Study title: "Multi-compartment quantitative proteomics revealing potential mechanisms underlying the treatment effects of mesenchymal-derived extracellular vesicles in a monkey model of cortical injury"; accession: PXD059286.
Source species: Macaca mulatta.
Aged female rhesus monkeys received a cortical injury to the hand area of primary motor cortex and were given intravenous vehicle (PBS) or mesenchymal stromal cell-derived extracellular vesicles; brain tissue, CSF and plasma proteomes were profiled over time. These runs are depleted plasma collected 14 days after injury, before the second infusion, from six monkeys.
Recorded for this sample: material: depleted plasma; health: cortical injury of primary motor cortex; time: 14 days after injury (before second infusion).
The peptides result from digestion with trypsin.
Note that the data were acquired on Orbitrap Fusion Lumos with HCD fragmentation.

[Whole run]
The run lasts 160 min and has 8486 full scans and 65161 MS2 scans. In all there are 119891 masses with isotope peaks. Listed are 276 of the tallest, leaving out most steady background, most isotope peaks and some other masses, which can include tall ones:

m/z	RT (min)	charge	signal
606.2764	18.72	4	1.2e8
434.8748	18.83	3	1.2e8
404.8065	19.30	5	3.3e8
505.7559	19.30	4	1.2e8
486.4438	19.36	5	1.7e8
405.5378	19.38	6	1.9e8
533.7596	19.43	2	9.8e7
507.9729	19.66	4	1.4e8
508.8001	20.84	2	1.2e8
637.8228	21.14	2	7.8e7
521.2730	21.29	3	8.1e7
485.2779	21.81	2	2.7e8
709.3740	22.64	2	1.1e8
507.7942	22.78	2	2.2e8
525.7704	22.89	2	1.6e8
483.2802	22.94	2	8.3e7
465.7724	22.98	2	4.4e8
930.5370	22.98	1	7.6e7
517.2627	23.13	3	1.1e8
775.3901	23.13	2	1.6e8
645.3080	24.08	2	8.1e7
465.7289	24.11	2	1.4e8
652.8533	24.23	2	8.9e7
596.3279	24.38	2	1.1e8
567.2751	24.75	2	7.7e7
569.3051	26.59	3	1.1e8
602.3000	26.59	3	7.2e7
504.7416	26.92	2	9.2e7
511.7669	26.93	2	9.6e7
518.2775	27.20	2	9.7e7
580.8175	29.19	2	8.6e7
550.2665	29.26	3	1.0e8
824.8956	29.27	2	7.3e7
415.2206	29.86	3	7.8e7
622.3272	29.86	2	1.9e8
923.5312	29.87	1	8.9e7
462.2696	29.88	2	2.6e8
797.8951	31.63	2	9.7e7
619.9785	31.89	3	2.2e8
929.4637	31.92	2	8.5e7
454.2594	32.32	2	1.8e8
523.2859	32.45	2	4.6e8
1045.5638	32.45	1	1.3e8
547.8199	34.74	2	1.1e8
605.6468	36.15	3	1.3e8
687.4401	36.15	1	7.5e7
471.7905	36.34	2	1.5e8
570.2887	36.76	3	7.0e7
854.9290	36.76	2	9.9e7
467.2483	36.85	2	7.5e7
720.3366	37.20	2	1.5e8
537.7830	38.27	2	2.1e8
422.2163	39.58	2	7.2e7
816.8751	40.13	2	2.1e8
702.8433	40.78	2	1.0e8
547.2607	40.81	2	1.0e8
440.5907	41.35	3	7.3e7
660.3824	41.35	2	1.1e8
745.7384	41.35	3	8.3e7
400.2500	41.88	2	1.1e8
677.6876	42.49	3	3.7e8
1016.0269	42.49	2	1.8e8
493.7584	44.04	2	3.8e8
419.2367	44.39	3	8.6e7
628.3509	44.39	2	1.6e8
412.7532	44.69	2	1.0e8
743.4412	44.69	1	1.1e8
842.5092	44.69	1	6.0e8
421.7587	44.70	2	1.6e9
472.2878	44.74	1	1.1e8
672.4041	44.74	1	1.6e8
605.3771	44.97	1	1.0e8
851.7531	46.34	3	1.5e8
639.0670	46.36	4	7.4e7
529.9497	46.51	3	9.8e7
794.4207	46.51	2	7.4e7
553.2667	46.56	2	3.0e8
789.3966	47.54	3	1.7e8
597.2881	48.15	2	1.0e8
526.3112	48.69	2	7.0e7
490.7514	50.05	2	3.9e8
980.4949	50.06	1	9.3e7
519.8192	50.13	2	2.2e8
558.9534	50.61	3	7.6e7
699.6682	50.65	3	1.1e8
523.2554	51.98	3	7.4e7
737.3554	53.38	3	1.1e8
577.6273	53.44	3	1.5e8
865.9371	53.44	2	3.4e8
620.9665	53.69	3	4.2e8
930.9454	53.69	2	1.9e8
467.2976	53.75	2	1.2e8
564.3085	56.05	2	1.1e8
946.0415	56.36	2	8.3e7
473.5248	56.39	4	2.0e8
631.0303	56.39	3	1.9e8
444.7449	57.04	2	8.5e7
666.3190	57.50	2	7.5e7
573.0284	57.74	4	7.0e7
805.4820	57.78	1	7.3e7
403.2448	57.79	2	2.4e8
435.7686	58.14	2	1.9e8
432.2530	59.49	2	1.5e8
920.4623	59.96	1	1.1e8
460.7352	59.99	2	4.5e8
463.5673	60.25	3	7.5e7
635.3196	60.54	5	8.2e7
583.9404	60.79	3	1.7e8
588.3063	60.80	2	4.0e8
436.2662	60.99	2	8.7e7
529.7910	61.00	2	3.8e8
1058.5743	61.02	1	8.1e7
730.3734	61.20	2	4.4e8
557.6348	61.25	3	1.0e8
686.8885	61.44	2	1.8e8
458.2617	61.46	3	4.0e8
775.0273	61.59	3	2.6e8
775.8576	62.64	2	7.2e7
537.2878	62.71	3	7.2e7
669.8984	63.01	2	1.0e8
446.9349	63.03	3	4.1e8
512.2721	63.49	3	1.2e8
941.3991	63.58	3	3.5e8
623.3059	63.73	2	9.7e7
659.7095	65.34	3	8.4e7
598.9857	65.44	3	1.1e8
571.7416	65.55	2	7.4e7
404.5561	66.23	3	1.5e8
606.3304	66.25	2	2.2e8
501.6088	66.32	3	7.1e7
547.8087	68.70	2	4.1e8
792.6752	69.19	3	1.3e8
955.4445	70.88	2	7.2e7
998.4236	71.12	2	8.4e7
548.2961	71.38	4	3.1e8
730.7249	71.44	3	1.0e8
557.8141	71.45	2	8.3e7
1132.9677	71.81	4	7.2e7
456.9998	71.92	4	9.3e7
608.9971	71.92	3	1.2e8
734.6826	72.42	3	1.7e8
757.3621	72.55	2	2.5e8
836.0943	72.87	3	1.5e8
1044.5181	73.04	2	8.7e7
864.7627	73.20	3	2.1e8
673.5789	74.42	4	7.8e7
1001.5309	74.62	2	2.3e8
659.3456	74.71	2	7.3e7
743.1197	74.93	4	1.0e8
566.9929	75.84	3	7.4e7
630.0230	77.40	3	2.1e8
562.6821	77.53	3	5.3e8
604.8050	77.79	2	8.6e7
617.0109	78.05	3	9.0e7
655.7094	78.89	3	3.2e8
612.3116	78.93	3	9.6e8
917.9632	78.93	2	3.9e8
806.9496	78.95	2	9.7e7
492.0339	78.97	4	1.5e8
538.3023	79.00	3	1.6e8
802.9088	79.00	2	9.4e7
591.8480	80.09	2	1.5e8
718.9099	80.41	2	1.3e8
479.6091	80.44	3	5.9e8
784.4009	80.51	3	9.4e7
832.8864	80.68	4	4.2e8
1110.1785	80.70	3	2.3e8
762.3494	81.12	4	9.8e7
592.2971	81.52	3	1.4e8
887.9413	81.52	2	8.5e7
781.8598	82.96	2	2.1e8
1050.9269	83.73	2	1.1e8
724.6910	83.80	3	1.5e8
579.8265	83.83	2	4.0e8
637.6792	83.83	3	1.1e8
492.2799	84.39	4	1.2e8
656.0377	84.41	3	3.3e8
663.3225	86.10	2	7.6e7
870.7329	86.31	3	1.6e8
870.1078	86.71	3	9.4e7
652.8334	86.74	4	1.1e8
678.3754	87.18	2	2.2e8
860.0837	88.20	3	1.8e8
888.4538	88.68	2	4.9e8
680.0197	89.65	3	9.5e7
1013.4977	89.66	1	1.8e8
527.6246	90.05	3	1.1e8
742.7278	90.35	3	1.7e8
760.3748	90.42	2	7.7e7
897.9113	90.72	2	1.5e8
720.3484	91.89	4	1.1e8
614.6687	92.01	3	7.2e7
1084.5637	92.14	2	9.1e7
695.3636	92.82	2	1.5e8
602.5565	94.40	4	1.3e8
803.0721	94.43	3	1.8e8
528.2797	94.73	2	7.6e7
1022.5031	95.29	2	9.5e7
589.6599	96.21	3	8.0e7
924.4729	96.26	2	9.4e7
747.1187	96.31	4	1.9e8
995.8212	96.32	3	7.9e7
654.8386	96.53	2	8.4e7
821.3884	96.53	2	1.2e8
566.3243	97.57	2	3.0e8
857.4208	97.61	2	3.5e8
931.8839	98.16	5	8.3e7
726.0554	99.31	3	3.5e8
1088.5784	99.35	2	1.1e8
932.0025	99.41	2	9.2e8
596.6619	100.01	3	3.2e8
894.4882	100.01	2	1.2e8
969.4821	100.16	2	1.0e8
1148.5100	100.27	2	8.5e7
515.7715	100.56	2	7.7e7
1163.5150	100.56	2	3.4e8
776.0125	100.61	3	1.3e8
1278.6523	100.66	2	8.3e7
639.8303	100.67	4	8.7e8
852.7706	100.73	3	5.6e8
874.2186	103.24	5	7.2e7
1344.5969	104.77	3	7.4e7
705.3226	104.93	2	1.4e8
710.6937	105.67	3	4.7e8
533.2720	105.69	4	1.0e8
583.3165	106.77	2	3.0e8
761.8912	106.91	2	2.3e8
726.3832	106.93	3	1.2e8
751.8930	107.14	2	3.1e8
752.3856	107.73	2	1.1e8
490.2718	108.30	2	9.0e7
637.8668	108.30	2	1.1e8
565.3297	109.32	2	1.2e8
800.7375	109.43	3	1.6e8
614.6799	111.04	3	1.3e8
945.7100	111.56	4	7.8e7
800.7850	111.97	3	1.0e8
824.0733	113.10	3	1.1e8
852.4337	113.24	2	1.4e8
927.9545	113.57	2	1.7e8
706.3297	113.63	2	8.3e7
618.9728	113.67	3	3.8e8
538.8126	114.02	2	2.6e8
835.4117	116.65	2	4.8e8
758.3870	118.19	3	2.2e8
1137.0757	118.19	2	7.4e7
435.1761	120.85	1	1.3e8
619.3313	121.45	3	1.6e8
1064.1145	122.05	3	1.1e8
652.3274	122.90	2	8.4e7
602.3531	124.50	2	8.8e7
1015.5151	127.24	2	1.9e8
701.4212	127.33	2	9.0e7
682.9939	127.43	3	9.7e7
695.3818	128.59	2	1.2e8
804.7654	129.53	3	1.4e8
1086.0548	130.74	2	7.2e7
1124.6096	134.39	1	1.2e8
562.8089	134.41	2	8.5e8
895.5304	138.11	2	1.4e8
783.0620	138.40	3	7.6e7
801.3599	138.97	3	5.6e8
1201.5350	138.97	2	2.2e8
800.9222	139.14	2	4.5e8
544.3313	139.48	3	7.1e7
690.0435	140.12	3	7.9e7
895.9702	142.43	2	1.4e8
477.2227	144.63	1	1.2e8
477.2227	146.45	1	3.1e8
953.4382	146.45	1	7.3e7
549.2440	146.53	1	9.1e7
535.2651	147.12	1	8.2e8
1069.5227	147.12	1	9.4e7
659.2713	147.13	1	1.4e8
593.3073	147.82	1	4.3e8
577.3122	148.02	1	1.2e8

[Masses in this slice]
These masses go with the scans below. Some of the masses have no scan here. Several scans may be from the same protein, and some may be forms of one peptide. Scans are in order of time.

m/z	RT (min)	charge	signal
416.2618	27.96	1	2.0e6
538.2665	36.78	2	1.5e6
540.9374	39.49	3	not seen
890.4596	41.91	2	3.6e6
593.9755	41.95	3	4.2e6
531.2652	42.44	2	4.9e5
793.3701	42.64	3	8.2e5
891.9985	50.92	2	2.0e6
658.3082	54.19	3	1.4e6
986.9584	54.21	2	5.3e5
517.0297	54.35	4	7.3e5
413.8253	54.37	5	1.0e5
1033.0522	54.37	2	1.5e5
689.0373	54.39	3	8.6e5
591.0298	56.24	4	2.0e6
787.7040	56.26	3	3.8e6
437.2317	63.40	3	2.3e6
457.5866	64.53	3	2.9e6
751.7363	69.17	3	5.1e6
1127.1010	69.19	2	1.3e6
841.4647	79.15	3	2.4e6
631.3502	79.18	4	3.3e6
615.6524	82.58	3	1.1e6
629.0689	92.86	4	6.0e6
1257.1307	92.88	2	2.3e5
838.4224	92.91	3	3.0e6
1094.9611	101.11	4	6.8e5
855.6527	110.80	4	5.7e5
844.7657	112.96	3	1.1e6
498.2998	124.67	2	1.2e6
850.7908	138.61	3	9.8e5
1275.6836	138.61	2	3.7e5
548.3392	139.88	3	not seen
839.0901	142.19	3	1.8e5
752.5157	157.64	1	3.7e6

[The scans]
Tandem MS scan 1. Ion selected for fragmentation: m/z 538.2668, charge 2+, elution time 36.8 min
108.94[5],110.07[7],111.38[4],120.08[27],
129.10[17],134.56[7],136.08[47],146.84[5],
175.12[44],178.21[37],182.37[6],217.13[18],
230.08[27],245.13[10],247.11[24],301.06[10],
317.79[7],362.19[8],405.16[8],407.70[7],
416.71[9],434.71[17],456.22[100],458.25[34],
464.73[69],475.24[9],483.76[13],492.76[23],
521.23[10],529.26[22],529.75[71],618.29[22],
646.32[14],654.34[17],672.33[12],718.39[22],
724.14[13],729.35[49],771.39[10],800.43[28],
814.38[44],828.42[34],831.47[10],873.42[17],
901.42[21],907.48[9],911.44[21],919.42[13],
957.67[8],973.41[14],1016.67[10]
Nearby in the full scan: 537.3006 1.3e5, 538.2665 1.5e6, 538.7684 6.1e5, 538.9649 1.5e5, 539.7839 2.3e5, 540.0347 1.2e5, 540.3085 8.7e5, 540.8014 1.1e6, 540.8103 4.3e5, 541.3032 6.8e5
Annotated peaks: 175.12: y1, 458.25: y3, 464.73: y7^2+, 245.13: b2, 405.16: b3, 618.29: b5, 901.42: b7, 654.34: y5-NH3, 814.38: y6-NH3, 407.70: y6-NH3^2+, 911.44: y7-NH3, 456.22: y7-NH3^2+, 217.13: a2, 873.42: a7, 529.26: parent-H2O^2+, 529.75: parent-NH3^2+, 120.08: imm. F
Assignment: FPC[Carbamidomethyl]GRPWR
Confidence: 0.60
Close rivals: other 0.40

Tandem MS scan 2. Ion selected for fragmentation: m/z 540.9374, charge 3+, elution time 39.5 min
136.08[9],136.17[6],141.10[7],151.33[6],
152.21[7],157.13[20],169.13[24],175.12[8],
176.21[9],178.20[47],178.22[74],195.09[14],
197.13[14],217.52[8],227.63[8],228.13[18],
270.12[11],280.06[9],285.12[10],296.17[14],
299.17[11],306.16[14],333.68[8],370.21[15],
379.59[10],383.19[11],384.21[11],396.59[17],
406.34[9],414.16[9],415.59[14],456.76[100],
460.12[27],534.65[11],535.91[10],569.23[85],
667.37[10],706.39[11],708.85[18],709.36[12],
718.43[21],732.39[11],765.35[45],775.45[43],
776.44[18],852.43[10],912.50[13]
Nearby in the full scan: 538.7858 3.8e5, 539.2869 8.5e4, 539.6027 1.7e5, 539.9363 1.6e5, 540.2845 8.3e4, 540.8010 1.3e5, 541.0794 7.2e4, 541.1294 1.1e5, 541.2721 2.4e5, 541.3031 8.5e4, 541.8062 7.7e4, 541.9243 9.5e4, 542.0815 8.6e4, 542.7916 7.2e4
Annotated peaks: 270.12: y2, 569.23: y5, 285.12: y5^2+, 765.35: y7, 383.19: y7^2+, 228.13: b2, 299.17: b3, 370.21: b4
Assignment: VQAAVGASTAPVPSDNH
Confidence: 0.90
Close rivals: none in contention

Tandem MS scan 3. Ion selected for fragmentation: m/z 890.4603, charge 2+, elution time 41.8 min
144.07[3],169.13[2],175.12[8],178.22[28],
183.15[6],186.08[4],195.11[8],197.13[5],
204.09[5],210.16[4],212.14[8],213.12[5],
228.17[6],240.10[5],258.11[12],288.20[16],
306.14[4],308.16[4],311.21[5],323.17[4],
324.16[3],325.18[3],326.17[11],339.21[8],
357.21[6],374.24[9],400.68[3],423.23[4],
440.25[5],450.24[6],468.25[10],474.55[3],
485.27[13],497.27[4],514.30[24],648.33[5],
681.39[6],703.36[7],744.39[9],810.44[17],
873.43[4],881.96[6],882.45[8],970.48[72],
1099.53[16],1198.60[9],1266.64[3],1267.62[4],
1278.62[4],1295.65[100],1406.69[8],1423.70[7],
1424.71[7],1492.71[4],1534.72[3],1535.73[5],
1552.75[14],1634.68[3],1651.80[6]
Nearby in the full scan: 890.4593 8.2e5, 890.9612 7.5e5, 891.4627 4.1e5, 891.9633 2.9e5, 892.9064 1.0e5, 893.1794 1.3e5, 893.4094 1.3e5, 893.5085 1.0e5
Annotated peaks: 175.12: y1, 288.20: y2, 514.30: y4, 744.39: y6, 873.43: y7, 970.48: y8, 1099.53: y9, 1198.60: y10, 1295.65: y11, 648.33: y11^2+, 1423.70: y12, 1552.75: y13, 1651.80: y14, 228.17: b2, 357.21: b3, 485.27: b4, 681.39: b6, 810.44: b7, 1266.64: b11, 1492.71: b13, 497.27: y4-NH3, 1278.62: y11-NH3, 1406.69: y12-NH3, 703.36: y12-H2O^2+, 1535.73: y13-NH3, 210.16: b2-H2O, 339.21: b3-H2O, 468.25: b4-NH3, 881.96: parent-NH3^2+, 169.13: internal PV-CO, 197.13: internal PV, 240.10: internal EQ-H2O, 258.11: internal EQ, 308.16: internal PVE-H2O, 326.17: internal PVE, 423.23: internal PVEP, 882.45: parent-NH3^2+ iso1, 1424.71: y12 iso1
Assignment: KVEQPVEPETEPELR
Confidence: 0.99
Close rivals: none in contention

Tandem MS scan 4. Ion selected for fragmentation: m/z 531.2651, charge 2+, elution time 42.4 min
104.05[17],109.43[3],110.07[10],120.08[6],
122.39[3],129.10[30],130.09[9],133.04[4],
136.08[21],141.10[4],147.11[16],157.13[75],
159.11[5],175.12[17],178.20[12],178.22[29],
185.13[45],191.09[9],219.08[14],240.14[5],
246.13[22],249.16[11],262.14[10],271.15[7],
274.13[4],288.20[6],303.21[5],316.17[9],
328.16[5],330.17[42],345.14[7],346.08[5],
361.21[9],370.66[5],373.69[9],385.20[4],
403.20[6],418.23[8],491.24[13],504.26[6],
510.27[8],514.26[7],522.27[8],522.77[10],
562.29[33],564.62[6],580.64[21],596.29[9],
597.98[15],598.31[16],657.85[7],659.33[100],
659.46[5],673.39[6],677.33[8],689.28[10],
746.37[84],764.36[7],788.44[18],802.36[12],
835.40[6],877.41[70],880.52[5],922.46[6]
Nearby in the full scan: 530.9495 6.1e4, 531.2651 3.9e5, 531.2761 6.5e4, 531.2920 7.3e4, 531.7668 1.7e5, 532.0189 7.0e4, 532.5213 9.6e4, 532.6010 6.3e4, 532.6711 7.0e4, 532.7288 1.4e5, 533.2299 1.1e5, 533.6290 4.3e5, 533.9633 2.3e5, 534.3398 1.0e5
Annotated peaks: 175.12: y1, 491.24: y4, 659.33: y6, 330.17: y6^2+, 746.37: y7, 373.69: y7^2+, 877.41: y8, 185.13: b2, 316.17: b3, 403.20: b4, 157.13: a2, 522.27: parent-H2O^2+, 191.09: internal MS-CO, 219.08: internal MS, 104.05: imm. M, 522.77: parent-H2O^2+ iso1
Assignment: ALMSPAGMQR
Confidence: 0.99
Close rivals: none in contention

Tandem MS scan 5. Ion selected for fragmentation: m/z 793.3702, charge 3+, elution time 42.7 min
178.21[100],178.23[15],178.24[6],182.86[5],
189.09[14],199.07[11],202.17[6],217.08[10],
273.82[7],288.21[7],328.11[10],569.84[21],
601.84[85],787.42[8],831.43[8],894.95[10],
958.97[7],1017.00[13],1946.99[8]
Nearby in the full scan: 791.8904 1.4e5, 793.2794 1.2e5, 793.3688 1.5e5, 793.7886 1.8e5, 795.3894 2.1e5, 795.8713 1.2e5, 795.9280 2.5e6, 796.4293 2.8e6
Annotated peaks: 601.84: y10^2+, 894.95: y15^2+, 958.97: y16^2+, 217.08: b2, 569.84: y10-CH4SO^2+, 199.07: b2-H2O, 328.11: b3-H2O, 189.09: a2
Assignment: DTEDQEDQVDPRLIDGKM[Oxidation]TR via the M+1 peak
Confidence: 0.55
Close rivals: other 0.45

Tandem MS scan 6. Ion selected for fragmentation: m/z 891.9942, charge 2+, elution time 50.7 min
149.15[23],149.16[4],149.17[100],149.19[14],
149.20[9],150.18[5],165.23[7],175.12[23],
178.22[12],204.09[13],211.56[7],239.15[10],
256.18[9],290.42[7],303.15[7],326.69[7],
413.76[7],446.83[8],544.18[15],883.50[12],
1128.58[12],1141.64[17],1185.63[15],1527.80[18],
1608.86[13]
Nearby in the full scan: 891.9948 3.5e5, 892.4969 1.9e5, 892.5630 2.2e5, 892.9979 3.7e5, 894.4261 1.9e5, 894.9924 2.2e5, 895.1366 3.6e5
Annotated peaks: 175.12: y1, 1128.58: y10, 1185.63: y11, 1527.80: y15, 256.18: b2, 1141.64: b12, 1608.86: b16, 239.15: b2-NH3
Assignment: VRAATVGSLASQPLQER
Confidence: 0.90
Close rivals: none in contention

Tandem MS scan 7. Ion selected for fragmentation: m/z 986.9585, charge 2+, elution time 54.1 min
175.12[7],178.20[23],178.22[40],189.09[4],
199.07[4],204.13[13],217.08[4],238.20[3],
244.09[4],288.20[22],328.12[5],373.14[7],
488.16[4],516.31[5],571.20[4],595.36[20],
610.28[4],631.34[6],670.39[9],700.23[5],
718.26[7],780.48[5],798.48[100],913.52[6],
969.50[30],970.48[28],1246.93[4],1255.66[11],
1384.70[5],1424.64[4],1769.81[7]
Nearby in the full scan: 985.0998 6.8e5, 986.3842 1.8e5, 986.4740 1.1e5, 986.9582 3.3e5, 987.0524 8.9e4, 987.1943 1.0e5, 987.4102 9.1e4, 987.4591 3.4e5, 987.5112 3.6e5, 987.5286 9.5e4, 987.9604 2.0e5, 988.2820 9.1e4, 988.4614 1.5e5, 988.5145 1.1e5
Annotated peaks: 204.13: y2, 798.48: y7, 913.52: y8, 1255.66: y11, 1384.70: y12, 217.08: b2, 718.26: b6, 1769.81: b15, 780.48: y7-H2O, 199.07: b2-H2O, 328.12: b3-H2O, 571.20: b5-H2O, 700.23: b6-H2O, 189.09: a2, 244.09: internal DQ, 373.14: internal EDQ, 488.16: internal DQED, 595.36: internal PRLID
Assignment: DTEDQEDQVDPRLIDGK
Confidence: 0.90
Close rivals: none in contention

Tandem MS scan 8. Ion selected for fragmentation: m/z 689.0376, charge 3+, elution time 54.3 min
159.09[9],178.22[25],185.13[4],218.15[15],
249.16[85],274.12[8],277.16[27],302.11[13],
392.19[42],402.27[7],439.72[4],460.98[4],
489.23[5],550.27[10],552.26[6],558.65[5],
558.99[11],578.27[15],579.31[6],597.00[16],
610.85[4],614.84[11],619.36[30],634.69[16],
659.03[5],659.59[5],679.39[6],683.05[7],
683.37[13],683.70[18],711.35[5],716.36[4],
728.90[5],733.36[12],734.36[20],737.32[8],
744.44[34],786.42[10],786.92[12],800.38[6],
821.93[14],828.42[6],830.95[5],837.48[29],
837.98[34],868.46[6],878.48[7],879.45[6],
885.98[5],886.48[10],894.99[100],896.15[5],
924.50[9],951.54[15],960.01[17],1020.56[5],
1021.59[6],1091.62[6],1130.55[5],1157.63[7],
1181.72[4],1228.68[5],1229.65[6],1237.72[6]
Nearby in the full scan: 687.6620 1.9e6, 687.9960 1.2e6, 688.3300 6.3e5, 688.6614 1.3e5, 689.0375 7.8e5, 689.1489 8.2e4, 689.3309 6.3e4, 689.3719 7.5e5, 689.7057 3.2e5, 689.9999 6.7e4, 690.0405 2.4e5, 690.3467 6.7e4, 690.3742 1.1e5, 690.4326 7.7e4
Annotated peaks: 218.15: y2, 402.27: y4, 1237.72: y11, 619.36: y11^2+, 744.44: y13^2+, 837.48: y14^2+, 894.99: y15^2+, 597.00: y15^3+, 951.54: y16^2+, 634.69: y16^3+, 277.16: b2, 392.19: b3, 578.27: b4, 828.42: b6, 924.50: b15^2+, 960.01: b16^2+, 610.85: y11-NH3^2+, 679.39: y12-NH3^2+, 885.98: y15-H2O^2+, 886.48: y15-NH3^2+, 249.16: a2, 550.27: a4, 683.05: parent-H2O^3+, 683.37: parent-NH3^3+, 185.13: internal AL, 274.12: internal DW-CO, 302.11: internal DW, 159.09: imm. W, 683.70: parent-NH3^3+ iso1, 837.98: y14^2+ iso1
Assignment: YLDWIHGHIRDKEALAK
Confidence: 0.99
Close rivals: none in contention

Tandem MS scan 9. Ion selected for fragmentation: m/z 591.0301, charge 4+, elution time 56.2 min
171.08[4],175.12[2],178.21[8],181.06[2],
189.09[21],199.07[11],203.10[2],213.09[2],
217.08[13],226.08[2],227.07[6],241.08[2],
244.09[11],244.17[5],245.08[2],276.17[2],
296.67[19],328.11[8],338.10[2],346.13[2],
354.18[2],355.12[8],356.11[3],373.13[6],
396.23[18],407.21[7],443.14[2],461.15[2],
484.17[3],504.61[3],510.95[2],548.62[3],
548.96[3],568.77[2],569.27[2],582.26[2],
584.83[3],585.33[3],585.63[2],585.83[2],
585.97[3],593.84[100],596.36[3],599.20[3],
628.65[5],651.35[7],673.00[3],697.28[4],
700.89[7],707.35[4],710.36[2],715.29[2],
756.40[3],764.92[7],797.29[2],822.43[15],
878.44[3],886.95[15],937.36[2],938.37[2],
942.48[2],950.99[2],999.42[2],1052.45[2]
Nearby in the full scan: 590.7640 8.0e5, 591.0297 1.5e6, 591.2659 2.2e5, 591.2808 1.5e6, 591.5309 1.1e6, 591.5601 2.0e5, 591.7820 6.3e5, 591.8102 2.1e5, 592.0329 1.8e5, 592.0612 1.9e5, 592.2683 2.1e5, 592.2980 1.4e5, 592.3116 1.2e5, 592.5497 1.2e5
Annotated peaks: 175.12: y1, 276.17: y2, 407.21: y3, 296.67: y5^2+, 707.35: y6, 354.18: y6^2+, 593.84: y10^2+, 396.23: y10^3+, 651.35: y11^2+, 700.89: y12^2+, 764.92: y13^2+, 822.43: y14^2+, 548.62: y14^3+, 886.95: y15^2+, 950.99: y16^2+, 217.08: b2, 346.13: b3, 461.15: b4, 584.83: y10-H2O^2+, 756.40: y13-NH3^2+, 878.44: y15-NH3^2+, 199.07: b2-H2O, 328.11: b3-H2O, 443.14: b4-H2O, 189.09: a2, 213.09: internal DP, 227.07: internal ED-H2O, 244.09: internal DQ, 245.08: internal ED, 355.12: internal EDQ-H2O, 373.13: internal EDQ, 548.96: y14^3+ iso1, 585.33: y10-H2O^2+ iso1
Assignment: DTEDQEDQVDPRLIDGKMTR
Confidence: 0.99
Close rivals: none in contention

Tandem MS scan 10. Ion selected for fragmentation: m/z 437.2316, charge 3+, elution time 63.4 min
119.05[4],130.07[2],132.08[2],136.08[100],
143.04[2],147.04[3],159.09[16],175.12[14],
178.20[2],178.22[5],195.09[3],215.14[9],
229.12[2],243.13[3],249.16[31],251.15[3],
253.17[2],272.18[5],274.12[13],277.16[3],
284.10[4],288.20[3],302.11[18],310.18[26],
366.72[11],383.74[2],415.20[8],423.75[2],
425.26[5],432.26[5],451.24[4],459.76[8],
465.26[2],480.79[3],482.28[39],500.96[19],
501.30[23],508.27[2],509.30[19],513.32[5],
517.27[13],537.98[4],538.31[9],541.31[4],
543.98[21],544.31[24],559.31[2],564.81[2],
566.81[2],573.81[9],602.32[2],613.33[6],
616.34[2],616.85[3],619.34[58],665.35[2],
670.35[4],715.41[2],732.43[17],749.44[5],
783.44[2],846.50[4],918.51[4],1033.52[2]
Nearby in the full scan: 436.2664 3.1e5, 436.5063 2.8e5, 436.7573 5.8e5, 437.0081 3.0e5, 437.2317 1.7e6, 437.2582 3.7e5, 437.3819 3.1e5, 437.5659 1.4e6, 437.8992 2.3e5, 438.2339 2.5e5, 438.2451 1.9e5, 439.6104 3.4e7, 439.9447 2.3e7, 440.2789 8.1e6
Against scan 8, the neutral mass is about 755.42 Da lighter. Shared peaks include that scan's b2. Shifted by that mass, divided by the ion's charge: scan 8's y13^2+ to 366.72 (y6^2+ here), y14^2+ to 459.76 (y7^2+ here), y15^2+ to 517.27 (y8^2+ here), y16^2+ to 573.81 (y9^2+ here).
Annotated peaks: 175.12: y1, 288.20: y2, 425.26: y3, 482.28: y4, 619.34: y5, 310.18: y5^2+, 732.43: y6, 366.72: y6^2+, 918.51: y7, 459.76: y7^2+, 517.27: y8^2+, 573.81: y9^2+, 277.16: b2, 465.26: y4-NH3, 602.32: y5-NH3, 451.24: y7-NH3^2+, 508.27: y8-H2O^2+, 564.81: y9-H2O^2+, 249.16: a2, 195.09: internal HG, 229.12: internal LD, 251.15: internal IH, 274.12: internal DW-CO, 302.11: internal DW, 415.20: internal LDW, 136.08: imm. Y, 159.09: imm. W
Assignment: YLDWIHGHIR
Confidence: 0.99
Close rivals: none in contention

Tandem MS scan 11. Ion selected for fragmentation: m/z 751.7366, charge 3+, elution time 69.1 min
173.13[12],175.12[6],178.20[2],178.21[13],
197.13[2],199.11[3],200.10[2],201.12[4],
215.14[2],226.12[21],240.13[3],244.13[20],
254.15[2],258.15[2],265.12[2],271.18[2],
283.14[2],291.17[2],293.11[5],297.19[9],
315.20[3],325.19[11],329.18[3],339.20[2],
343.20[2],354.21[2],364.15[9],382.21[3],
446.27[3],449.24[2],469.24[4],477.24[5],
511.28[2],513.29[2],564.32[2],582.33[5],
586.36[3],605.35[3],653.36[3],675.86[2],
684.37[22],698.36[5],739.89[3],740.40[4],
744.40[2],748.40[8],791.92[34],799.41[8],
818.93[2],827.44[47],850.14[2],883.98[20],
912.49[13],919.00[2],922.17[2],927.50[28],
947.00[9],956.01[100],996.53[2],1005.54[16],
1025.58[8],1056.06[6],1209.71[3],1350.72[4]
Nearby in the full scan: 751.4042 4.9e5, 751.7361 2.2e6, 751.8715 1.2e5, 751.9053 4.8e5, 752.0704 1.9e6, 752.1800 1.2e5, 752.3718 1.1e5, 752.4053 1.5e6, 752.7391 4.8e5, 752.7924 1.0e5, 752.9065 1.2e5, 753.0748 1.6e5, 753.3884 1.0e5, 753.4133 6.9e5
Annotated peaks: 175.12: y1, 744.40: y7, 684.37: y12^2+, 748.40: y13^2+, 791.92: y14^2+, 827.44: y15^2+, 883.98: y16^2+, 927.50: y17^2+, 956.01: y18^2+, 1005.54: y19^2+, 1056.06: y20^2+, 244.13: b3, 343.20: b4, 1350.72: y12-NH3, 675.86: y12-NH3^2+, 739.89: y13-NH3^2+, 818.93: y15-NH3^2+, 996.53: y19-H2O^2+, 226.12: b3-H2O, 325.19: b4-H2O, 382.21: b5-H2O, 469.24: b6-H2O, 582.33: b7-H2O, 653.36: b8-H2O, 740.40: b9-H2O, 315.20: a4, 173.13: internal TV-CO, 200.10: internal AQ, 201.12: internal TV, 240.13: internal TVG-H2O, 258.15: internal TVG, 329.18: internal ATVG, 339.20: internal QPL
Assignment: AATVGSLASQPLQERAQALGER
Confidence: 0.99
Close rivals: none in contention
Probable co-eluting peptide: YEALILTHDASIR, charge 2, m/z 751.40; its peaks: 293.11: b2, 364.15: b3, 446.27: y4, 477.24: b4, 698.36: y6, 799.41: y7, 912.49: y8, 1025.58: y9

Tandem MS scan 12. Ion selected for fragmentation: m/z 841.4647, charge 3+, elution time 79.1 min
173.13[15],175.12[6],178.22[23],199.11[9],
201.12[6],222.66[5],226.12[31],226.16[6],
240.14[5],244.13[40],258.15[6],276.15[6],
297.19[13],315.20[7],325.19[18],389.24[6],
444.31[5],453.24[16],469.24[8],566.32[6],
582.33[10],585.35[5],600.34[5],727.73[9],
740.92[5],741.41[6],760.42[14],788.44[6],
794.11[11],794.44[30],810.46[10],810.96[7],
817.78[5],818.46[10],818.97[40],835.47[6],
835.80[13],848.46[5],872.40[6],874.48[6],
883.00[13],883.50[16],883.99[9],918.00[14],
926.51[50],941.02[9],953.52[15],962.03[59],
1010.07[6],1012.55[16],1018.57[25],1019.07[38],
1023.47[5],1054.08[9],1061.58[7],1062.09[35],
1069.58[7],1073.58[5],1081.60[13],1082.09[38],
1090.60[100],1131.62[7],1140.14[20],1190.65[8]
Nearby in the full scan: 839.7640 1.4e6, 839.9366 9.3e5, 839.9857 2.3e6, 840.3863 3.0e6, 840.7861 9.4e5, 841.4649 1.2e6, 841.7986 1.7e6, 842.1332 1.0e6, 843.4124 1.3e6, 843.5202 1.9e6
Against scan 11, this peptide measures about 269.18 Da heavier. The peaks in common include scan 11's b3 and y1. Shifted by that mass, divided by the ion's charge: that scan's y12^2+ to 818.97 (y14^2+ here), y13^2+ to 883.00 (y15^2+ here), y14^2+ to 926.51 (y16^2+ here), y15^2+ to 962.03 (y17^2+ here), y16^2+ to 1018.57 (y18^2+ here).
Annotated peaks: 175.12: y1, 444.31: y3, 222.66: y3^2+, 585.35: y10^2+, 818.97: y14^2+, 883.00: y15^2+, 926.51: y16^2+, 962.03: y17^2+, 1018.57: y18^2+, 1062.09: y19^2+, 1090.60: y20^2+, 1140.14: y21^2+, 760.42: y21^3+, 1190.65: y22^2+, 794.11: y22^3+, 244.13: b3, 600.34: b7, 810.46: y14-NH3^2+, 874.48: y15-NH3^2+, 918.00: y16-NH3^2+, 953.52: y17-NH3^2+, 1010.07: y18-NH3^2+, 1081.60: y20-H2O^2+, 1082.09: y20-NH3^2+, 1131.62: y21-NH3^2+, 226.12: b3-H2O, 325.19: b4-H2O, 469.24: b6-H2O, 582.33: b7-H2O, 835.47: parent-H2O^3+, 835.80: parent-NH3^3+, 173.13: internal TV-CO, 201.12: internal TV, 240.14: internal TVG-H2O, 258.15: internal TVG, 883.50: y15^2+ iso1, 1019.07: y18^2+ iso1
Assignment: AATVGSLASQPLQERAQALGERLR
Confidence: 0.99
Close rivals: none in contention

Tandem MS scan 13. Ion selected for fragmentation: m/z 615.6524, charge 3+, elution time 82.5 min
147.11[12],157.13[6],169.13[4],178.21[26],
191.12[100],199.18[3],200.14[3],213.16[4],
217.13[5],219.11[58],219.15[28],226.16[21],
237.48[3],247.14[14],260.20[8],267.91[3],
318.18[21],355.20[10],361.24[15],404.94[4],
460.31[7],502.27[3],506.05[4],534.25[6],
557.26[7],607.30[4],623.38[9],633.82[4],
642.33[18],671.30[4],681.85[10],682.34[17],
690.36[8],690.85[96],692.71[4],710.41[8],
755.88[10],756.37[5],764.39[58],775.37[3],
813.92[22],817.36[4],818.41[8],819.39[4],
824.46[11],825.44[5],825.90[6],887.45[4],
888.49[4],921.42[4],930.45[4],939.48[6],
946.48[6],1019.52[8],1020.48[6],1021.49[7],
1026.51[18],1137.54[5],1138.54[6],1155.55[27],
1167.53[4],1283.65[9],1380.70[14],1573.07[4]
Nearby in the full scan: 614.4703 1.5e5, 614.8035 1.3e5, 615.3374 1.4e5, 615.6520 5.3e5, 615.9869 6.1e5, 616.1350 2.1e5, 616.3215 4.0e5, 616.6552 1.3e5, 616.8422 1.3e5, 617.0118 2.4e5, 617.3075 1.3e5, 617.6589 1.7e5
Annotated peaks: 147.11: y1, 260.20: y2, 361.24: y3, 460.31: y4, 623.38: y5, 710.41: y6, 824.46: y7, 939.48: y8, 1026.51: y9, 1155.55: y10, 1283.65: y11, 642.33: y11^2+, 1380.70: y12, 690.85: y12^2+, 764.39: y13^2+, 813.92: y14^2+, 887.45: y15^2+, 219.11: b2, 318.18: b3, 1021.49: b9, 1137.54: y10-H2O, 633.82: y11-NH3^2+, 681.85: y12-H2O^2+, 682.34: y12-NH3^2+, 755.88: y13-NH3^2+, 191.12: a2, 219.15: internal FV-CO, 226.16: internal PK, 247.14: internal FV, 355.20: internal PKE, 502.27: internal FPKE, 557.26: internal PKESD, 671.30: internal PKESDN, 1138.54: y10-H2O iso1
Assignment: AFVFPKESDNSYVTLK
Confidence: 0.99
Close rivals: none in contention

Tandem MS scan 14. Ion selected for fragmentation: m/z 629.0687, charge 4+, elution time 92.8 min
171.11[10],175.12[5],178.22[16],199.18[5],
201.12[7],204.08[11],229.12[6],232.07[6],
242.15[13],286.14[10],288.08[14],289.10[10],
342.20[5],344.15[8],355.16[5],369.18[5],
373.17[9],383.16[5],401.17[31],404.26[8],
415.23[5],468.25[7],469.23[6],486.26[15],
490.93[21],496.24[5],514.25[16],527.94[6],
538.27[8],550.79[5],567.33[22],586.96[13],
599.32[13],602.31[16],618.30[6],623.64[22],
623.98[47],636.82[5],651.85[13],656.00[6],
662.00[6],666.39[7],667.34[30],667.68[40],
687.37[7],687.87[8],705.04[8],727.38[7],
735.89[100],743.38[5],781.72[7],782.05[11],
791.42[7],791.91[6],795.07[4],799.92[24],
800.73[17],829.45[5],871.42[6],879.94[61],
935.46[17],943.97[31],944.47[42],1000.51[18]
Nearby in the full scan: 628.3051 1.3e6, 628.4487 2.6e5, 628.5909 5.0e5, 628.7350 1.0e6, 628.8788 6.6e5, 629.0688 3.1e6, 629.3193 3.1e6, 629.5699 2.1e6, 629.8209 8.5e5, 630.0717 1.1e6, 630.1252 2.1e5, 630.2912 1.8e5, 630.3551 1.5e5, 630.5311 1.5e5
Annotated peaks: 175.12: y1, 538.27: y8^2+, 602.31: y9^2+, 651.85: y10^2+, 687.37: y11^2+, 735.89: y12^2+, 490.93: y12^3+, 799.92: y13^2+, 879.94: y14^2+, 586.96: y14^3+, 943.97: y15^2+, 1000.51: y16^2+, 667.34: y16^3+, 705.04: y17^3+, 743.38: y18^3+, 781.72: y19^3+, 800.73: y20^3+, 171.11: b2, 286.14: b3, 401.17: b4, 514.25: b5, 727.38: y12-NH3^2+, 791.42: y13-NH3^2+, 871.42: y14-NH3^2+, 935.46: y15-NH3^2+, 383.16: b4-H2O, 496.24: b5-H2O, 373.17: a4, 486.26: a5, 201.12: internal DL-CO, 229.12: internal DL, 242.15: internal LQ, 288.08: internal GDD, 289.10: internal QC[Carbamidomethyl], 342.20: internal DLL, 344.15: internal DDL, 667.68: y16^3+ iso1, 687.87: y11^2+ iso1, 782.05: y19^3+ iso1, 944.47: y15^2+ iso1
Assignment: LGDDLLQC[Carbamidomethyl]QPAVKFPC[Carbamidomethyl]GRPWR
Confidence: 0.99
Close rivals: none in contention

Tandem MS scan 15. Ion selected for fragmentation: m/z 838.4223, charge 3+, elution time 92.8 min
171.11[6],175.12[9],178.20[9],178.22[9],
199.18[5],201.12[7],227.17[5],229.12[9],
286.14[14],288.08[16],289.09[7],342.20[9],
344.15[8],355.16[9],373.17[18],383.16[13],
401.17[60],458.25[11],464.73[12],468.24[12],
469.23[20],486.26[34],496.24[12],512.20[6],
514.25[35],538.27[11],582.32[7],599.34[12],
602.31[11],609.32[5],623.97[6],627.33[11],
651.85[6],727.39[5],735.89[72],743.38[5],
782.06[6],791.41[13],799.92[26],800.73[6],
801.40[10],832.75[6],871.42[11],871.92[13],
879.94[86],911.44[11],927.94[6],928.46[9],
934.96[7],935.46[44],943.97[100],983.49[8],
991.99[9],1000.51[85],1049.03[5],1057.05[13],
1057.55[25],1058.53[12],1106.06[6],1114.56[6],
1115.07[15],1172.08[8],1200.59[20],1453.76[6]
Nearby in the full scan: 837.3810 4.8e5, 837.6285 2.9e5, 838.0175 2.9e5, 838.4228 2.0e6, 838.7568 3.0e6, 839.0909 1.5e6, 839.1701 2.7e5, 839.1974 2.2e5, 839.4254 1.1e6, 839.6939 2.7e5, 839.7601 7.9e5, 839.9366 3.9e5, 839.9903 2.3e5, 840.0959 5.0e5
Same neutral mass as scan 14, at another charge and at about the same time. The peaks in common include that scan's y10^2+, y12^2+, y13^2+, y14^2+, y15^2+, y16^2+, y18^3+ and y20^3+.
Annotated peaks: 175.12: y1, 458.25: y3, 928.46: y7, 464.73: y7^2+, 538.27: y8^2+, 602.31: y9^2+, 651.85: y10^2+, 735.89: y12^2+, 799.92: y13^2+, 879.94: y14^2+, 943.97: y15^2+, 1000.51: y16^2+, 1057.05: y17^2+, 1114.56: y18^2+, 743.38: y18^3+, 1172.08: y19^2+, 1200.59: y20^2+, 800.73: y20^3+, 171.11: b2, 286.14: b3, 401.17: b4, 514.25: b5, 627.33: b6, 911.44: y7-NH3, 1453.76: y12-NH3, 727.39: y12-NH3^2+, 791.41: y13-NH3^2+, 871.42: y14-NH3^2+, 935.46: y15-NH3^2+, 991.99: y16-NH3^2+, 1106.06: y18-NH3^2+, 383.16: b4-H2O, 496.24: b5-H2O, 609.32: b6-H2O, 373.17: a4, 486.26: a5, 599.34: a6, 832.75: parent-NH3^3+, 199.18: internal LL-CO, 201.12: internal DL-CO, 227.17: internal LL, 229.12: internal DL, 288.08: internal GDD, 342.20: internal DLL, 344.15: internal DDL, 871.92: y14-NH3^2+ iso1, 1057.55: y17^2+ iso1, 1115.07: y18^2+ iso1
Assignment: LGDDLLQC[Carbamidomethyl]QPAVKFPC[Carbamidomethyl]GRPWR
Confidence: 0.99
Close rivals: none in contention

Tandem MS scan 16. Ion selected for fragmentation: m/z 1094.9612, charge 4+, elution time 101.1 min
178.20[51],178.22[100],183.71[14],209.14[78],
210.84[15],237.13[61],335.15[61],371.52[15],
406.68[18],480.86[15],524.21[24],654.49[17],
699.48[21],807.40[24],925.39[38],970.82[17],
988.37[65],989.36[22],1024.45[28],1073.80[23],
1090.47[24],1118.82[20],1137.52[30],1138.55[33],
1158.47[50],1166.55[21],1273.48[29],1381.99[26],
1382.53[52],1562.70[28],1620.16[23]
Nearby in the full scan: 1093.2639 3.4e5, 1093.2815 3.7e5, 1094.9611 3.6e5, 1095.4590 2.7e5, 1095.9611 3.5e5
Annotated peaks: 335.15: y2, 988.37: y8, 1158.47: y10, 1273.48: y11, 1620.16: y28^2+, 237.13: b2, 524.21: b5, 925.39: b8, 1024.45: b9, 1137.52: b10, 807.40: b14^2+, 209.14: a2, 1090.47: parent-NH3^4+
Assignment: HVDGDQC[Carbamidomethyl]LVLPLEHPC[Carbamidomethyl]SSLC[Carbamidomethyl]C[Carbamidomethyl]GHGTC[Carbamidomethyl]IDGIGSFSC[Carbamidomethyl]DC[Carbamidomethyl]R via the M+1 peak
Confidence: 0.90
Close rivals: none in contention

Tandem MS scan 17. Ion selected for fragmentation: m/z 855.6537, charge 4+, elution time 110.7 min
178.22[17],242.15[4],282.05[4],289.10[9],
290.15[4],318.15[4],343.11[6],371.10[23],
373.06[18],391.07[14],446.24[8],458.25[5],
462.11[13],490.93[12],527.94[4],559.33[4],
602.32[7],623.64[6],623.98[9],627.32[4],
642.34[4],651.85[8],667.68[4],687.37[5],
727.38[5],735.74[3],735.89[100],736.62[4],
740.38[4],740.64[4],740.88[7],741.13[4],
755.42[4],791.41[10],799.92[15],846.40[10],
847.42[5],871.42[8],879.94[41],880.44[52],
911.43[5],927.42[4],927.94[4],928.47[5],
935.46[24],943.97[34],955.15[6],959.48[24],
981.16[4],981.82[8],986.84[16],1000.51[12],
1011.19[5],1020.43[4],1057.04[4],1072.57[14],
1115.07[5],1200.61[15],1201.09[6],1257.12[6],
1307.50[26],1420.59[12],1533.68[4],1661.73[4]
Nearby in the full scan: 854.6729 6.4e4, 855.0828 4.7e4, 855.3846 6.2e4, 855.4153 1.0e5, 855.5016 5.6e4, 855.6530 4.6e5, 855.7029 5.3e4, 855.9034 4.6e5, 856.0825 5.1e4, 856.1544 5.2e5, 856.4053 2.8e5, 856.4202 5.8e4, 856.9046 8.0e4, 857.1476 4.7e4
Relative to scan 14, the neutral mass is about 906.34 Da heavier. Shared peaks include that scan's y10^2+, y11^2+, y12^2+, y12^3+, y13^2+, y14^2+, y15^2+ and y16^2+. Moved by the same mass: scan 14's b4 to 1307.50 (b12 here), b5 to 1420.59 (b13 here).
Annotated peaks: 458.25: y3, 928.47: y7, 602.32: y9^2+, 651.85: y10^2+, 687.37: y11^2+, 735.89: y12^2+, 490.93: y12^3+, 799.92: y13^2+, 879.94: y14^2+, 943.97: y15^2+, 1000.51: y16^2+, 1057.04: y17^2+, 1257.12: y21^2+, 986.84: y25^3+, 391.07: b3, 462.11: b4, 1020.43: b9, 1307.50: b12, 1420.59: b13, 1533.68: b14, 1661.73: b15, 911.43: y7-NH3, 727.38: y12-NH3^2+, 791.41: y13-NH3^2+, 871.42: y14-NH3^2+, 373.06: b3-H2O, 242.15: internal LQ, 289.10: internal QC[Carbamidomethyl], 318.15: internal PGY, 446.24: internal PGYK, 880.44: y14^2+ iso1
Assignment: C[Pyro-carbamidomethyl]SC[Carbamidomethyl]APGYKLGDDLLQC[Carbamidomethyl]QPAVKFPC[Carbamidomethyl]GRPWR
Confidence: 0.75
Close rivals: other 0.25

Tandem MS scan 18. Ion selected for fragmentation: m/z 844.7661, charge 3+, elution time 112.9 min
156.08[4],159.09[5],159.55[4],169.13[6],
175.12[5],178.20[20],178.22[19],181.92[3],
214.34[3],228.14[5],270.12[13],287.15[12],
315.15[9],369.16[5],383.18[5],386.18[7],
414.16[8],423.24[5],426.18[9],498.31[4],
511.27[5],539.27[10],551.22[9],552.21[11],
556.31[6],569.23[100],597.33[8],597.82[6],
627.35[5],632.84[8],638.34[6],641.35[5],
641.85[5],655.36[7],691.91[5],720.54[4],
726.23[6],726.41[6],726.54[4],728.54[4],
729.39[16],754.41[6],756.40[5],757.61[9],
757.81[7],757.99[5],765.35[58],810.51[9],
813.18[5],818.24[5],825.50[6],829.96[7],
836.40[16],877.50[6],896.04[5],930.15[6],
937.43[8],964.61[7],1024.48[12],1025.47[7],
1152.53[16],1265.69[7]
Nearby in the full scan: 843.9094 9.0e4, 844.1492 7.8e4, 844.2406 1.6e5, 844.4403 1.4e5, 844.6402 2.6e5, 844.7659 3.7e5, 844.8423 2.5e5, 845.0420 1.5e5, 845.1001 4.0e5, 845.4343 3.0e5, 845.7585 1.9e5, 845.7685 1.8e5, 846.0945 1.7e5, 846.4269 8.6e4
Relative to scan 2, this peptide measures about 911.49 Da heavier. Recurring here: scan 2's y2, y5, y7 and y7^2+.
Annotated peaks: 156.08: y1, 270.12: y2, 569.23: y5, 765.35: y7, 383.18: y7^2+, 836.40: y8, 937.43: y9, 1024.48: y10, 1152.53: y12, 315.15: b2, 386.18: b3, 655.36: b6, 641.35: b12^2+, 551.22: y5-H2O, 552.21: y5-NH3, 369.16: b3-NH3, 426.18: b4-NH3, 539.27: b5-NH3, 638.34: b6-NH3, 632.84: b12-NH3^2+, 287.15: a2, 228.14: internal VQ, 414.16: internal PSDN, 159.09: imm. W, 641.85: b12^2+ iso1
Assignment: QWAGLVEKVQAAVGASTAPVPSDNH
Confidence: 0.99
Close rivals: none in contention

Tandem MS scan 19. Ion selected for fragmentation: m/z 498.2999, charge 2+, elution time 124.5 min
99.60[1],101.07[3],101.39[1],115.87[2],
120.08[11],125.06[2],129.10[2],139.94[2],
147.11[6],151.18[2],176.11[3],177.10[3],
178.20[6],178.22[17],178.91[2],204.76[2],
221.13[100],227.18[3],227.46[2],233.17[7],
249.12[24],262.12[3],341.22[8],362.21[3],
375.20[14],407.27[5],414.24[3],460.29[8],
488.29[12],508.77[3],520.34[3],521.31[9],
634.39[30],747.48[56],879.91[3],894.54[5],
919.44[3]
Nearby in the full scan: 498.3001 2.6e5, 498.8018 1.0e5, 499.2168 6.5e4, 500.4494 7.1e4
Annotated peaks: 147.11: y1, 407.27: y3, 521.31: y4, 634.39: y5, 747.48: y6, 894.54: y7, 249.12: b2, 362.21: b3, 129.10: y1-H2O, 221.13: a2, 227.18: internal IL, 341.22: internal ILN, 375.20: internal LNF, 488.29: internal FILN, 120.08: imm. F
Assignment: TFILNFIK
Confidence: 0.99
Close rivals: none in contention

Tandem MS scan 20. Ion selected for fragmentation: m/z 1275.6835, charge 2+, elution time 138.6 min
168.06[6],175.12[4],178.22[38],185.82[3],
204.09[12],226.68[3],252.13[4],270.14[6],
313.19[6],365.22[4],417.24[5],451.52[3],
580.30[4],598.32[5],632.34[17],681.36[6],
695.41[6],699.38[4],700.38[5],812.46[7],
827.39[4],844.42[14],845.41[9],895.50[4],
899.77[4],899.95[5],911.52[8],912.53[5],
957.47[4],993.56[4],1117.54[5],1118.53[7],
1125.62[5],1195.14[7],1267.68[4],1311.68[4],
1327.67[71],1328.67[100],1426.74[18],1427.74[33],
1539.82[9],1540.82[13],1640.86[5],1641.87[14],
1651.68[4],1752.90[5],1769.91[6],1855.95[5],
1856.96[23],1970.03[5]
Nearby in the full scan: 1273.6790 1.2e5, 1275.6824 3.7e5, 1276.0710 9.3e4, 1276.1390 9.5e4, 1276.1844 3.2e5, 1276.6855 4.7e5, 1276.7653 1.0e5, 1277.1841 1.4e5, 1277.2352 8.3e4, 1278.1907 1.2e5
Annotated peaks: 175.12: y1, 632.34: y6, 844.42: y8, 1117.54: y10, 1327.67: y12, 1426.74: y13, 1539.82: y14, 1640.86: y15, 1855.95: y17, 313.19: b3, 695.41: b7, 827.39: y8-NH3, 252.13: internal PAT-H2O, 270.14: internal PAT, 598.32: internal PATLSQ, 1328.67: y12 iso1, 1540.82: y14 iso1
Assignment: LAQPATLSQTIVPIC[Carbamidomethyl]LPDSGLAER
Confidence: 0.90
Close rivals: none in contention

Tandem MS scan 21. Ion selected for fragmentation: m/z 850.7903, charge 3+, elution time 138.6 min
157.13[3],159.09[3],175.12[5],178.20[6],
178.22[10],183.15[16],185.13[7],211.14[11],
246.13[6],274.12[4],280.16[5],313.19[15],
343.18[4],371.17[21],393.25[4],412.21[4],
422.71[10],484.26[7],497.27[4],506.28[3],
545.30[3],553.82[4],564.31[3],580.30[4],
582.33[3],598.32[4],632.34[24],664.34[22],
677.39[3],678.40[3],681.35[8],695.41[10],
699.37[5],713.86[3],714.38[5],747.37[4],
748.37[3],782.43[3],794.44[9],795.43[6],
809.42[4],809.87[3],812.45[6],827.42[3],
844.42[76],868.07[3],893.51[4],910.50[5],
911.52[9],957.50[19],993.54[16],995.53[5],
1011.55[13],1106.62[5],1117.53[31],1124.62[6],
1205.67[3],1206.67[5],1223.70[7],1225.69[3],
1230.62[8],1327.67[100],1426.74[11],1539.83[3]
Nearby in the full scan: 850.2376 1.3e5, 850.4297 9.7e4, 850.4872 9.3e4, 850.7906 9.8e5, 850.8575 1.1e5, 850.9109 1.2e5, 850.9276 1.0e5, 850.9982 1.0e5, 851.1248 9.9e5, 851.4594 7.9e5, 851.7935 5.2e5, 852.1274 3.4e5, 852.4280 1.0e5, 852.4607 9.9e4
Same neutral mass as scan 20, in a different charge state and at about the same time. Shared peaks include that scan's b7, y1, y6, y8, y10, y12, y13 and y14.
Annotated peaks: 175.12: y1, 545.30: y5, 632.34: y6, 844.42: y8, 422.71: y8^2+, 957.50: y9, 1117.53: y10, 1230.62: y11, 1327.67: y12, 664.34: y12^2+, 1426.74: y13, 713.86: y13^2+, 1539.83: y14, 185.13: b2, 313.19: b3, 582.33: b6, 695.41: b7, 910.50: b9, 1011.55: b10, 1124.62: b11, 1223.70: b12, 564.31: b6-H2O, 993.54: b10-H2O, 1106.62: b11-H2O, 1206.67: b12-NH3, 157.13: a2, 183.15: internal PI-CO, 211.14: internal PI, 246.13: internal IC[Carbamidomethyl]-CO, 274.12: internal IC[Carbamidomethyl], 371.17: internal PIC[Carbamidomethyl], 484.26: internal PIC[Carbamidomethyl]L, 598.32: internal PATLSQ
Assignment: LAQPATLSQTIVPIC[Carbamidomethyl]LPDSGLAER
Confidence: 0.99
Close rivals: none in contention

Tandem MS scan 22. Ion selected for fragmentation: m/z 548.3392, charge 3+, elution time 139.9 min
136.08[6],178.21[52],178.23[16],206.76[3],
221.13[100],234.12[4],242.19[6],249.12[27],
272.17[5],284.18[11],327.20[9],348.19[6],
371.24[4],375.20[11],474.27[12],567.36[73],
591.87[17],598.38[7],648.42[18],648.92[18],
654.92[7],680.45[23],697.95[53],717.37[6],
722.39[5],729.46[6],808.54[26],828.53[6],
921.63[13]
Annotated peaks: 272.17: y2, 371.24: y3, 567.36: y5, 284.18: y5^2+, 680.45: y6, 808.54: y7, 921.63: y8, 591.87: y10^2+, 648.42: y11^2+, 697.95: y12^2+, 249.12: b2, 348.19: b3, 722.39: b6, 221.13: a2, 242.19: internal IK, 327.20: internal VLN, 375.20: internal LNF, 474.27: internal FVLN, 648.92: y11^2+ iso1
Assignment: TFVLNFIKIPVVPR
Confidence: 0.99
Close rivals: none in contention

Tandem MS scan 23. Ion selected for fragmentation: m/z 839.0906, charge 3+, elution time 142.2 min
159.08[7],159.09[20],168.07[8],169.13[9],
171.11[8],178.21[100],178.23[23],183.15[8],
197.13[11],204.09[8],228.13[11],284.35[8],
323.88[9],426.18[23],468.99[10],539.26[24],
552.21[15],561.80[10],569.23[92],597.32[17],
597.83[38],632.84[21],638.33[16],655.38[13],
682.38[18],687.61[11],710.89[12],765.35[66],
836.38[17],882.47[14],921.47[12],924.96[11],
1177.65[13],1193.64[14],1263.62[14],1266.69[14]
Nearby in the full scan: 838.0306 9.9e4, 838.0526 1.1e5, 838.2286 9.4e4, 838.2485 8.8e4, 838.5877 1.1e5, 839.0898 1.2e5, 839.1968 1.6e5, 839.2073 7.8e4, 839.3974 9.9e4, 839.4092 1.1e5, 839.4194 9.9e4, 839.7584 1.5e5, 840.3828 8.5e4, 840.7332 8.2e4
Compared with scan 18, this peptide measures about 17.03 Da lighter. Recurring here: scan 18's y5, y7 and y8. Shifted by that mass, divided by the ion's charge: that scan's b6 to 638.33, b12^2+ to 632.84.
Annotated peaks: 569.23: y5, 765.35: y7, 836.38: y8, 426.18: b4, 539.26: b5, 638.33: b6, 561.80: b10^2+, 1193.64: b11, 597.32: b11^2+, 632.84: b12^2+, 682.38: b13^2+, 710.89: b14^2+, 552.21: y5-NH3, 159.08: internal AS, 169.13: internal PV-CO, 197.13: internal PV, 228.13: internal VQ, 159.09: imm. W
Assignment: [Gln->pyro-Glu]-QWAGLVEKVQAAVGASTAPVPSDNH
Confidence: 0.90
Close rivals: none in contention

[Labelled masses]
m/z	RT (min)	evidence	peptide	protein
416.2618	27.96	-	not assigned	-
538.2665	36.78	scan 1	FPC[Carbamidomethyl]GRPWR (uncertain)	PROC, if the peptide is right
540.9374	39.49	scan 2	VQAAVGASTAPVPSDNH	APOE
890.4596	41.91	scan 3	KVEQPVEPETEPELR	APOE
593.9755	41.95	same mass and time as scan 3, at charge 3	KVEQPVEPETEPELR	APOE
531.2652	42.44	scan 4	ALMSPAGMQR	ICOSLG
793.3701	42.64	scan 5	DTEDQEDQVDPRLIDGKM[Oxidation]TR via the M+1 peak (uncertain)	PROC, if the peptide is right
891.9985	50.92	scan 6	VRAATVGSLASQPLQER	APOE
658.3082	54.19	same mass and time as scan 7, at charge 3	DTEDQEDQVDPRLIDGK	PROC
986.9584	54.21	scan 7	DTEDQEDQVDPRLIDGK	PROC
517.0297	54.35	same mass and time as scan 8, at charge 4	YLDWIHGHIRDKEALAK	PROC
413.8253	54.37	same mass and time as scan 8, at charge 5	YLDWIHGHIRDKEALAK	PROC
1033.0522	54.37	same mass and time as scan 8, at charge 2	YLDWIHGHIRDKEALAK	PROC
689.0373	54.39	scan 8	YLDWIHGHIRDKEALAK	PROC
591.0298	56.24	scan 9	DTEDQEDQVDPRLIDGKMTR	PROC
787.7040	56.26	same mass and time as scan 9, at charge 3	DTEDQEDQVDPRLIDGKMTR	PROC
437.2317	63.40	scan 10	YLDWIHGHIR	PROC
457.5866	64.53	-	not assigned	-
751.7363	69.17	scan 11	AATVGSLASQPLQERAQALGER	a variant or close relative of APOE
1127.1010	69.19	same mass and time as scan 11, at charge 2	AATVGSLASQPLQERAQALGER	a variant or close relative of APOE
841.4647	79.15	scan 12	AATVGSLASQPLQERAQALGERLR	a variant or close relative of APOE
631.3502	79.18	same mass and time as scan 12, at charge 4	AATVGSLASQPLQERAQALGERLR	a variant or close relative of APOE
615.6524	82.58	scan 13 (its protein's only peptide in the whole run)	AFVFPKESDNSYVTLK	CRP (rests on one peptide)
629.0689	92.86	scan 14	LGDDLLQC[Carbamidomethyl]QPAVKFPC[Carbamidomethyl]GRPWR	PROC
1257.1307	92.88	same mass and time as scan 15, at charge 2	LGDDLLQC[Carbamidomethyl]QPAVKFPC[Carbamidomethyl]GRPWR	PROC
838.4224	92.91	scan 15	LGDDLLQC[Carbamidomethyl]QPAVKFPC[Carbamidomethyl]GRPWR	PROC
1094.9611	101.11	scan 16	HVDGDQC[Carbamidomethyl]LVLPLEHPC[Carbamidomethyl]SSLC[Carbamidomethyl]C[Carbamidomethyl]GHGTC[Carbamidomethyl]IDGIGSFSC[Carbamidomethyl]DC[Carbamidomethyl]R via the M+1 peak	PROC
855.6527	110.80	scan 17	C[Pyro-carbamidomethyl]SC[Carbamidomethyl]APGYKLGDDLLQC[Carbamidomethyl]QPAVKFPC[Carbamidomethyl]GRPWR (uncertain)	PROC, if the peptide is right
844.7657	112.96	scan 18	QWAGLVEKVQAAVGASTAPVPSDNH	APOE
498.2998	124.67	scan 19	TFILNFIK	PROC
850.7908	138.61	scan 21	LAQPATLSQTIVPIC[Carbamidomethyl]LPDSGLAER	PROC
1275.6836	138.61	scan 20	LAQPATLSQTIVPIC[Carbamidomethyl]LPDSGLAER	PROC
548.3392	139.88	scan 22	TFVLNFIKIPVVPR	a variant or close relative of PROC
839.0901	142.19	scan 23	[Gln->pyro-Glu]-QWAGLVEKVQAAVGASTAPVPSDNH	APOE
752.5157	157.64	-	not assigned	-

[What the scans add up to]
- Scans 2, 3, 6, 11, 12, 18 and 23: 6 peptides of Apolipoprotein E (APOE, Q28502) or of its close relatives.
- Scans 7, 8, 9, 10, 14, 15, 16, 19, 20, 21 and 22: 9 peptides of Vitamin K-dependent protein C (PROC, A0A1D5QSH6) or of its close relatives. Scans 1, 5 and 17 may belong here too.